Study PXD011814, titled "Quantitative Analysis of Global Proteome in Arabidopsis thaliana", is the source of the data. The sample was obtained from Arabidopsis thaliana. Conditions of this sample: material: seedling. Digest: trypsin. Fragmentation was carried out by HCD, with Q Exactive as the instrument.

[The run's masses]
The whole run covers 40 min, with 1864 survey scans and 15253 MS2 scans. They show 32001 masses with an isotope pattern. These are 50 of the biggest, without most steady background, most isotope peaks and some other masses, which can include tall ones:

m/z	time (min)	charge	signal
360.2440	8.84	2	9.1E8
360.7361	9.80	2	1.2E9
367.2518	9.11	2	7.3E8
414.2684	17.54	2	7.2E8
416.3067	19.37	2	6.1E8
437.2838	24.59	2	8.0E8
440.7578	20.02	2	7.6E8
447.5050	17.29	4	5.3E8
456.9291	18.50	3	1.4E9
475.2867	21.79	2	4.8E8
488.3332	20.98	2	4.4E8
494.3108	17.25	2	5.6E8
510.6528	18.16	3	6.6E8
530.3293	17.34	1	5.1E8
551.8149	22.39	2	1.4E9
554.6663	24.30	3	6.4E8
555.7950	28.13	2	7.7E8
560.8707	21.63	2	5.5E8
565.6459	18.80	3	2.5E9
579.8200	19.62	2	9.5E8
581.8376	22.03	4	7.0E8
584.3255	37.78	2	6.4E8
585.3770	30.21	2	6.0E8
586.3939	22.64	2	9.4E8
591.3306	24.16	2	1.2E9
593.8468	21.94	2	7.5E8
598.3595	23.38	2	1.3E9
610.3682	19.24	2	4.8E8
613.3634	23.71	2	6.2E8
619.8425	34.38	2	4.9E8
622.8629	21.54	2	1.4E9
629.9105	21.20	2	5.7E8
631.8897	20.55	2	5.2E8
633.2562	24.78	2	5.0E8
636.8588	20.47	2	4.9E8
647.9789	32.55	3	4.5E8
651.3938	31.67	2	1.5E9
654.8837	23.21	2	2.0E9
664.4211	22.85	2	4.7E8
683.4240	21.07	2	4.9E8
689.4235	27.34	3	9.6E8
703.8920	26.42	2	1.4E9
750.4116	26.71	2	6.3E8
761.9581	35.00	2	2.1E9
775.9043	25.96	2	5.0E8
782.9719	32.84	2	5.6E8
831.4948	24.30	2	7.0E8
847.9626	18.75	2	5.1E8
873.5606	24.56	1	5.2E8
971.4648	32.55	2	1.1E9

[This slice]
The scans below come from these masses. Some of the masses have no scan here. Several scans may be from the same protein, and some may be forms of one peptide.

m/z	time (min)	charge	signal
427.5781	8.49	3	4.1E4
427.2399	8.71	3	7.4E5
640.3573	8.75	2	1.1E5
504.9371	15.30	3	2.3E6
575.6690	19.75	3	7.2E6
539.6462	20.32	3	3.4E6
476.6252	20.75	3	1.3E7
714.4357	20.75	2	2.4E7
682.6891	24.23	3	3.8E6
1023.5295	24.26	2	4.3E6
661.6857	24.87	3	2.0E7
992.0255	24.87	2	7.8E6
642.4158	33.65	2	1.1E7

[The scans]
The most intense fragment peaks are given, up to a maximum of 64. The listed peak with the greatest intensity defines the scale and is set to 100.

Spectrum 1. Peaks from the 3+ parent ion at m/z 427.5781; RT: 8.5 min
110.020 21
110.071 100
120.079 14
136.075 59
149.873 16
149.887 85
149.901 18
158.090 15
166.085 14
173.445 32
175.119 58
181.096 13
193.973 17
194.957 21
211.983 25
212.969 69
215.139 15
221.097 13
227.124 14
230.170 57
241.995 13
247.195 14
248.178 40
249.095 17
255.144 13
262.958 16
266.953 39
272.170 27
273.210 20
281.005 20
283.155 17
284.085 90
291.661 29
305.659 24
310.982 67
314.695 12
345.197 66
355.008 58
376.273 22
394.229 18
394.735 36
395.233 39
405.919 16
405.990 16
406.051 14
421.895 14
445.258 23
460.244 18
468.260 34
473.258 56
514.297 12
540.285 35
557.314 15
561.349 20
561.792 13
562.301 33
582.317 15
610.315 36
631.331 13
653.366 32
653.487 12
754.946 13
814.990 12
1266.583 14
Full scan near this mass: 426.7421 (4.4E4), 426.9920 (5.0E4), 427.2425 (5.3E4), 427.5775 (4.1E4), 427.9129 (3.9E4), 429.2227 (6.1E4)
Peak assignments:
ion	m/z
H immonium	110.071
y1-NH3+	158.090
y1+	175.119
whole tag	230.170
y2-NH3+	255.144
y2+	272.170
b3++	305.659
b1+	345.197
y6-H2O++	395.233
a2+	445.258
y7++	468.260
b2+	473.258
y4-NH3+	540.285
y4+	557.314
a3+	582.317
b3+	610.315
y5-NH3+	653.366
Potential peptides:
* (tmt)-DQHIERPR selected as M+1 (0.90)
From: DEAD-box ATP-dependent RNA helicase 52 (RH52, Q9M2F9)

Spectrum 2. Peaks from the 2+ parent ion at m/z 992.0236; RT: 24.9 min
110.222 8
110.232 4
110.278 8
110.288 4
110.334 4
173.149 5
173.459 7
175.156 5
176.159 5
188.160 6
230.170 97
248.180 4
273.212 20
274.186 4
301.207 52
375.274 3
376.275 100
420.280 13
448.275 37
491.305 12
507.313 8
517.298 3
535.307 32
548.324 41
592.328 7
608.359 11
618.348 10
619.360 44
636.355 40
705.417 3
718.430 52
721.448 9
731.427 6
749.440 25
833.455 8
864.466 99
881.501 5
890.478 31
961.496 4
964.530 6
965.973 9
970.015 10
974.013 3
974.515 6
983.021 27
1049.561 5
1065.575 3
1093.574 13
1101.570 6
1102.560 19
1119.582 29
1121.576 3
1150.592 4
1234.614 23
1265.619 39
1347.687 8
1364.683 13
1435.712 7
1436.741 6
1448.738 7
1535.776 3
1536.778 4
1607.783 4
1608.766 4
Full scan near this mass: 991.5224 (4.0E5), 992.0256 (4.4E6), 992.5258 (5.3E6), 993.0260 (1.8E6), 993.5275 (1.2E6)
Peak assignments:
ion	m/z
whole tag	230.170
a1+	273.212
b1+	301.207
y1+	376.275
a2+	420.280
b2+	448.275
y2+	491.305
a3+	507.313
b3-H2O+	517.298
b3+	535.307
y3+	548.324
a4+	608.359
b4-H2O+	618.348
y4+	619.360
b4+	636.355
y5+	718.430
a5+	721.448
b5-H2O+	731.427
b5+	749.440
y6+	833.455
b6+	864.466
y7+	890.478
b7-H2O+	974.515
parent-H2O++	983.021
a8+	1065.575
b8+	1093.574
y9-H2O+	1101.570
y9-NH3+	1102.560
y9+	1119.582
b9+	1150.592
y10+	1234.614
b10+	1265.619
y11+	1347.687
b11+	1364.683
y12+	1448.738
y13+	1535.776
y13+ isotope	1536.778
b14+	1607.783
Potential peptides:
* (tmt)-AFSTLDQTGDVAGDK(tmt) (0.99)
From: hypothetical protein (AT9943_LOCUS14067, A0A7G2ESL0)

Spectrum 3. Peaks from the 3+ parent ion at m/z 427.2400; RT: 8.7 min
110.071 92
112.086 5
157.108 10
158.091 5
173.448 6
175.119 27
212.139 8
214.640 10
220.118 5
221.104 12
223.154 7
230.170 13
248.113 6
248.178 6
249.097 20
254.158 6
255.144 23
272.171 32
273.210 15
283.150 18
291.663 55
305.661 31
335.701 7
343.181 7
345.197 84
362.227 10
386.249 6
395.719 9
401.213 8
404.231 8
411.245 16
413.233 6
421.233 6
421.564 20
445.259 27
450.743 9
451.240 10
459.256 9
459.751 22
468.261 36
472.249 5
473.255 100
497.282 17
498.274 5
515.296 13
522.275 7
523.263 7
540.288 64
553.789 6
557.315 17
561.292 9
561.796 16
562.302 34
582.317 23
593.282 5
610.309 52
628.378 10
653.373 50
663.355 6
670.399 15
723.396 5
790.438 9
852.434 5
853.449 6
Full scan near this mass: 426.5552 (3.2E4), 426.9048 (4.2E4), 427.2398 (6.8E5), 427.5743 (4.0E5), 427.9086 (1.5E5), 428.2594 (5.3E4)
Peak assignments:
ion	m/z
H immonium	110.071
R-NH3 immonium	112.086
y1-H2O+	157.108
y1-NH3+	158.091
y1+	175.119
y3++	214.640
whole tag	230.170
y2-H2O+	254.158
y2-NH3+	255.144
y2+	272.171
b3++	305.661
y5++	335.701
b1+	345.197
y6-NH3++	395.719
y6++	404.231
y3-NH3+	411.245
parent-H2O+++	421.233
parent-NH3+++	421.564
a2+	445.259
y7-H2O++	459.256
y7-NH3++	459.751
y7++	468.261
b2+	473.255
y4-NH3+	540.288
y4+	557.315
a3+	582.317
b3-NH3+	593.282
b3+	610.309
y5-NH3+	653.373
y5+	670.399
b4+	723.396
y6-NH3+	790.438
b5+	852.434
Potential peptides:
* (tmt)-DQHIERPR (0.99)
From: DEAD-box ATP-dependent RNA helicase 52 (RH52, Q9M2F9)

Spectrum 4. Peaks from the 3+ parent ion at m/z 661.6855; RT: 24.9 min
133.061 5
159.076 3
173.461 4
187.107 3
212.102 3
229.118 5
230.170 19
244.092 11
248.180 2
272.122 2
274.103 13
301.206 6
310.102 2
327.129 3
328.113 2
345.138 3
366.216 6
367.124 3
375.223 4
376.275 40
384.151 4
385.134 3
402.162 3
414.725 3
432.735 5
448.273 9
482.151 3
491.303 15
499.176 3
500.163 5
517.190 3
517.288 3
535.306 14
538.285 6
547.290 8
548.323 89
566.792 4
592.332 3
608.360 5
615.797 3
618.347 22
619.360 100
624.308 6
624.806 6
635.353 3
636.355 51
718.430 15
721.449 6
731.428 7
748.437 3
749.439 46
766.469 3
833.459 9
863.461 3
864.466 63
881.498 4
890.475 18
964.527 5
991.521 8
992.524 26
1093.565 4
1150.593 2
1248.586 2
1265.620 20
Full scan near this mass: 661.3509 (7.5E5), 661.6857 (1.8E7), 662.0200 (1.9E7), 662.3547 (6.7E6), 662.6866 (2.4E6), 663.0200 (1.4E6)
The same neutral mass as scan 2, at another charge and at about the same time. Shared peaks include scan 2's b10+, y1+, y2+, y3+, y4+, y5+, y6+ and y7+.
Peak assignments:
ion	m/z
int TG	159.076
int LD	229.118
whole tag	230.170
int DQ	244.092
int GDV	272.122
int TGD	274.103
b1+	301.206
int DQT-H2O	327.129
int DQT	345.138
y1+	376.275
int DQTG	402.162
b2+	448.273
y2+	491.303
b3+	535.306
y3+	548.323
a4+	608.360
b4-H2O+	618.347
y4+	619.360
b4+	636.355
y5+	718.430
b5-H2O+	731.428
b5+	749.439
y6+	833.459
b6+	864.466
y7+	890.475
a7+	964.527
y8+	991.521
b7+	992.524
b8+	1093.565
b9+	1150.593
b10-NH3+	1248.586
b10+	1265.620
Potential peptides:
* (tmt)-AFSTLDQTGDVAGDK(tmt) (0.99)
From: hypothetical protein (AT9943_LOCUS14067, A0A7G2ESL0)

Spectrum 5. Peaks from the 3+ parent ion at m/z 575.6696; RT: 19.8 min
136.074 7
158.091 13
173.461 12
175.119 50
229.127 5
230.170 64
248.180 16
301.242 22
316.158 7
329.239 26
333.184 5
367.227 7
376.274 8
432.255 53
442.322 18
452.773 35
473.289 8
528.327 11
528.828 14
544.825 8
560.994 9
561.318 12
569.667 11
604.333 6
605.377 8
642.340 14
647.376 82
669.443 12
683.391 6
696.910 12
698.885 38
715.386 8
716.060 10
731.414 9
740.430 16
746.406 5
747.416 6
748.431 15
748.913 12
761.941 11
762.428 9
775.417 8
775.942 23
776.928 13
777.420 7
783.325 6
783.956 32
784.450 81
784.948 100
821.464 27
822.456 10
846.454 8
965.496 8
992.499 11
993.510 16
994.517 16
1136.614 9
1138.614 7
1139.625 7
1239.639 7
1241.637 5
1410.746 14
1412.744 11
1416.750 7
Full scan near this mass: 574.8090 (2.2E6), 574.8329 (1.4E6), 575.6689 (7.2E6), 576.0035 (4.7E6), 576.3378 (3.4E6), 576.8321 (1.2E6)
Peak assignments:
ion	m/z
Y immonium	136.074
y1-NH3+	158.091
y1+	175.119
y2-NH3+	229.127
whole tag	230.170
a1+	301.242
y3-NH3+	316.158
b1+	329.239
y3+	333.184
y4+	432.255
b2+	442.322
y6++	452.773
int DK(tmt)	473.289
parent-H2O+++	569.667
b3+	605.377
y9++	642.340
b7++	647.376
b8++	696.910
y10++	698.885
b9-H2O++	731.414
b9++	740.430
b10++	775.942
b5+	821.464
Potential peptides:
* (tmt)-VLYTDK(tmt)DVSAR (0.99)
From: Ureidoglycolate hydrolase (UAH, Q8VXY9)

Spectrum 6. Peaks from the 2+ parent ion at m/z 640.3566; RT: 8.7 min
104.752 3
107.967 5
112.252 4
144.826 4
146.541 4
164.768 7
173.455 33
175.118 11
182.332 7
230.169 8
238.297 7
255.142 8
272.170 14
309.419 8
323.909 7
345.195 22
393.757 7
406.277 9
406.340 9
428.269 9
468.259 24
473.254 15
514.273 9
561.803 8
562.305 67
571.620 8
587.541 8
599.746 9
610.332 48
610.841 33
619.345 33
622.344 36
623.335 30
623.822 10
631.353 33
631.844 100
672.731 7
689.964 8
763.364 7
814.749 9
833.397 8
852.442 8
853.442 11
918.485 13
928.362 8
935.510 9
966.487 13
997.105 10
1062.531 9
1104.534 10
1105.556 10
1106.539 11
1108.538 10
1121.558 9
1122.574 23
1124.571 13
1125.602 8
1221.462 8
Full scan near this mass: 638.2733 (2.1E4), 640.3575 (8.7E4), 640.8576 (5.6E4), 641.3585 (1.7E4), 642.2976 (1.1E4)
Same neutral mass as scan 3, in a different charge state and at about the same time. The peaks in common include scan 3's b1+, b2+, b5+, y1+, y2+ and y7++.
Peak assignments:
ion	m/z
y1+	175.118
whole tag	230.169
y2-NH3+	255.142
y2+	272.170
b1+	345.195
y3+	428.269
y7++	468.259
b2+	473.254
parent-H2O++	631.353
parent-NH3++	631.844
b5+	852.442
y7-NH3+	918.485
y7+	935.510
Potential peptides:
* (tmt)-DQHIERPR (0.95)
From: DEAD-box ATP-dependent RNA helicase 52 (RH52, Q9M2F9)

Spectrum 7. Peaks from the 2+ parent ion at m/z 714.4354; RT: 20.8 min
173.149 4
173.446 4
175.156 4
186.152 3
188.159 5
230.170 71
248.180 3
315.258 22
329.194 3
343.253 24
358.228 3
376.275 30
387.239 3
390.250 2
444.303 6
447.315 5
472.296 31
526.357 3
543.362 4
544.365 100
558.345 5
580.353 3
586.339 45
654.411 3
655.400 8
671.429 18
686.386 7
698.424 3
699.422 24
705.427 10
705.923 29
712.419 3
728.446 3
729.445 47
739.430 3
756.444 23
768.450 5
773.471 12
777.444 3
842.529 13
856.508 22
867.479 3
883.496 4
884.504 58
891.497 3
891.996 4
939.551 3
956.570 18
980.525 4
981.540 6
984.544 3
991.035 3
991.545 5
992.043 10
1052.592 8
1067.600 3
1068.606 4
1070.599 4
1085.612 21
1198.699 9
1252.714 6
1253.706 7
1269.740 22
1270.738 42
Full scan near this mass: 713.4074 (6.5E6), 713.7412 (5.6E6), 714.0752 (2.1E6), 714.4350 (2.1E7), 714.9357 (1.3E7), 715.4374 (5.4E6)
Peak assignments:
ion	m/z
whole tag	230.170
a1+	315.258
b1+	343.253
y1+	376.275
a2+	444.303
y2+	447.315
b2+	472.296
y3-H2O+	526.357
y3+	544.365
a3+	558.345
b3+	586.339
y4-H2O+	654.411
y4-NH3+	655.400
a4+	671.429
b4+	699.422
parent-H2O++	705.427
parent-NH3++	705.923
y5-NH3+	712.419
a5+	728.446
y5+	729.445
b5+	756.444
y6+	842.529
a6+	856.508
b6-NH3+	867.479
b6+	884.504
y7-NH3+	939.551
y7+	956.570
b8+	1052.592
y8-H2O+	1067.600
y8-H2O+ isotope	1068.606
y8+	1085.612
Potential peptides:
* (tmt)-IENIGQPAK(tmt) (0.99)
From: PsbP domain-containing protein 4, chloroplastic (PPD4, O49292)

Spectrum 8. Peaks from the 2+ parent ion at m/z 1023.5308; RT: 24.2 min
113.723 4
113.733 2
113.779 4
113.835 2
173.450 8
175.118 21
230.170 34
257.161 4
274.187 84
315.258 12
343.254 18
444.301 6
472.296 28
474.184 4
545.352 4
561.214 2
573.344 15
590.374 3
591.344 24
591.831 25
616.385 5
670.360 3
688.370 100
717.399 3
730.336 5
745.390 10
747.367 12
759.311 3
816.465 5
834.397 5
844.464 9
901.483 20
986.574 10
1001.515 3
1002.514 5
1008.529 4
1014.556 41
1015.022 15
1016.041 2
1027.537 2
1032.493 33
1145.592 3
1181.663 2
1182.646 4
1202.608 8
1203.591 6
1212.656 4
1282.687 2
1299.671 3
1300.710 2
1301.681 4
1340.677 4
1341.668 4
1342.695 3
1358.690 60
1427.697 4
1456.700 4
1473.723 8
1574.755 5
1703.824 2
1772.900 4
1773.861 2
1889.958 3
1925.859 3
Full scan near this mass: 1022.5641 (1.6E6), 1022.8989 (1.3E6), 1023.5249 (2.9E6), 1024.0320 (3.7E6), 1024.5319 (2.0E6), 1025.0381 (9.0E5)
Peak assignments:
ion	m/z
y1+	175.118
whole tag	230.170
y2-NH3+	257.161
y2+	274.187
a1+	315.258
b1+	343.254
a2+	444.301
b2+	472.296
int PSSSD	474.184
a3+	545.352
b3+	573.344
b4-H2O+	670.360
b4+	688.370
a5+	717.399
y7-NH3+	730.336
b5+	745.390
y7+	747.367
a6+	816.465
y8+	834.397
b6+	844.464
b7+	901.483
a8+	986.574
b8+	1014.556
parent-NH3++	1015.022
y10+	1032.493
y11+	1145.592
y12+	1202.608
b10+	1212.656
b11-NH3+	1282.687
y13+	1301.681
y14-H2O+	1340.677
y14-NH3+	1341.668
y14+	1358.690
y15-NH3+	1456.700
y15+	1473.723
y16+	1574.755
y17+	1703.824
b16+	1772.900
Potential peptides:
* (tmt)-LETN(deam)GVGLPTSPSSSDVR (0.99)
From: hypothetical protein (AT9943_LOCUS14067, A0A7G2ESL0)

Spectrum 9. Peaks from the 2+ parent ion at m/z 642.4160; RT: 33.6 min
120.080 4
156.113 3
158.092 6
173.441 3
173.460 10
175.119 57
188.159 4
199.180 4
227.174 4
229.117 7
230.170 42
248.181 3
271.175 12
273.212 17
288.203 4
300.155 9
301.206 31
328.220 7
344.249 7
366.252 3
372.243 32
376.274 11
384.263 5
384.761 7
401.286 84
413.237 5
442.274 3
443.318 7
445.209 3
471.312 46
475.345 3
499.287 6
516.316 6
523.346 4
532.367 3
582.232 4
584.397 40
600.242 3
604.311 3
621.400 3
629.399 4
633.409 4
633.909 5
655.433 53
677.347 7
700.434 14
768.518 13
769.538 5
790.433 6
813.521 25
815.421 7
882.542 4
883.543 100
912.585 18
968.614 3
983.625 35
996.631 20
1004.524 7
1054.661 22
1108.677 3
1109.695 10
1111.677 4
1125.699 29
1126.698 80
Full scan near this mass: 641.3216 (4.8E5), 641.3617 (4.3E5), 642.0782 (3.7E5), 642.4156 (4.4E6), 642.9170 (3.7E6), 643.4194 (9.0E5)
Peak assignments:
ion	m/z
y1-NH3+	158.092
y1+	175.119
int LL-CO	199.180
int LL	227.174
int ID	229.117
whole tag	230.170
y2-NH3+	271.175
a1+	273.212
y2+	288.203
int AID	300.155
b1+	301.206
a2+	344.249
b2+	372.243
y3-NH3+	384.263
y3+	401.286
int IAID	413.237
a3+	443.318
b3+	471.312
y4-NH3+	499.287
y4+	516.316
b4+	584.397
y5+	629.399
parent-H2O++	633.409
parent-H2O++ isotope	633.909
b5+	655.433
y6+	700.434
b6+	768.518
y7+	813.521
b7+	883.543
y8+	912.585
y9+	983.625
b8+	996.631
Potential peptides:
* (tmt)-AAVIAIDLLR (0.99)
From: hypothetical protein (AT9943_LOCUS14067, A0A7G2ESL0)

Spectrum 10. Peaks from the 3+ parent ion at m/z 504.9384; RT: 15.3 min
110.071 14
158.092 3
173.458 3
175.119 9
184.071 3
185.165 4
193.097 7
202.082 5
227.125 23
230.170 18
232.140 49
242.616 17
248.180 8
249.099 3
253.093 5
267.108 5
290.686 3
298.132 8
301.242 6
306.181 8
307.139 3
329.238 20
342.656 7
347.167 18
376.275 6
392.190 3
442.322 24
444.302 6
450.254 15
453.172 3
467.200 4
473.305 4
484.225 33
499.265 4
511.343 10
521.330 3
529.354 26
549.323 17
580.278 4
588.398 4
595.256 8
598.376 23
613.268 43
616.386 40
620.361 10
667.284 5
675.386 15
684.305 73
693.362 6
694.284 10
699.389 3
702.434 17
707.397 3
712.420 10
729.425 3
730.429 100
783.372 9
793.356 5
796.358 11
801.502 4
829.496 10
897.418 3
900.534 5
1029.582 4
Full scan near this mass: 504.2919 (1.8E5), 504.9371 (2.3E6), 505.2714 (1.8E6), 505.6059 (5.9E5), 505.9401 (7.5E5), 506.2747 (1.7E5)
Peak assignments:
ion	m/z
H immonium	110.071
y1-NH3+	158.092
y1+	175.119
int SN-H2O	184.071
int SN	202.082
whole tag	230.170
y2+	232.140
y4++	242.616
int EH-H2O	249.099
int HD	253.093
int EH	267.108
y5-H2O++	298.132
a1+	301.242
y5++	307.139
b1+	329.238
y6++	342.656
y3+	347.167
y7++	392.190
b2+	442.322
int AEHD	453.172
y4-NH3+	467.200
y4+	484.225
parent-NH3+++	499.265
b3-H2O+	511.343
b3+	529.354
y5-H2O+	595.256
b4-H2O+	598.376
y5+	613.268
b4+	616.386
y6-NH3+	667.284
y6+	684.305
a5+	702.434
b5-H2O+	712.420
b5+	730.429
y7+	783.372
a6+	801.502
b6+	829.496
y8+	897.418
b7+	900.534
b8+	1029.582
Potential peptides:
* (tmt)-VLSSNVAEHDGR (0.99)
From: PsbP domain-containing protein 4, chloroplastic (PPD4, O49292)

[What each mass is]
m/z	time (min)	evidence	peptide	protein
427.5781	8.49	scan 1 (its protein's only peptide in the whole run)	(tmt)-DQHIERPR selected as M+1	RH52 (rests on one peptide)
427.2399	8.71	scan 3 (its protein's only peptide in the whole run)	(tmt)-DQHIERPR	RH52 (rests on one peptide)
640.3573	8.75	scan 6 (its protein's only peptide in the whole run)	(tmt)-DQHIERPR	RH52 (rests on one peptide)
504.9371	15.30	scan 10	(tmt)-VLSSNVAEHDGR	PPD4
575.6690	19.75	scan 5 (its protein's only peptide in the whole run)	(tmt)-VLYTDK(tmt)DVSAR	UAH (rests on one peptide)
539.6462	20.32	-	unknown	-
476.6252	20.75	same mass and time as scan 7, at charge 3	(tmt)-IENIGQPAK(tmt)	PPD4
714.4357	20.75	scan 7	(tmt)-IENIGQPAK(tmt)	PPD4
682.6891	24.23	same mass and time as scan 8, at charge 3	(tmt)-LETN(deam)GVGLPTSPSSSDVR	hypothetical protein (A0A7G2ESL0)
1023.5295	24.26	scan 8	(tmt)-LETN(deam)GVGLPTSPSSSDVR	hypothetical protein (A0A7G2ESL0)
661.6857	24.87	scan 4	(tmt)-AFSTLDQTGDVAGDK(tmt)	hypothetical protein (A0A7G2ESL0)
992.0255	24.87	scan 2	(tmt)-AFSTLDQTGDVAGDK(tmt)	hypothetical protein (A0A7G2ESL0)
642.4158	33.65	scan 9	(tmt)-AAVIAIDLLR	hypothetical protein (A0A7G2ESL0)

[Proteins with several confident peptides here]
- Scans 2, 4, 8 and 9: 3 peptides of hypothetical protein (AT9943_LOCUS14067, A0A7G2ESL0). These scans cover residues 222-236, 251-260 and 593-610 of its 717 residues.
- Scans 7 and 10: 2 peptides of PsbP domain-containing protein 4, chloroplastic (PPD4, O49292). These scans cover residues 171-179 and 197-208 of its 260 residues.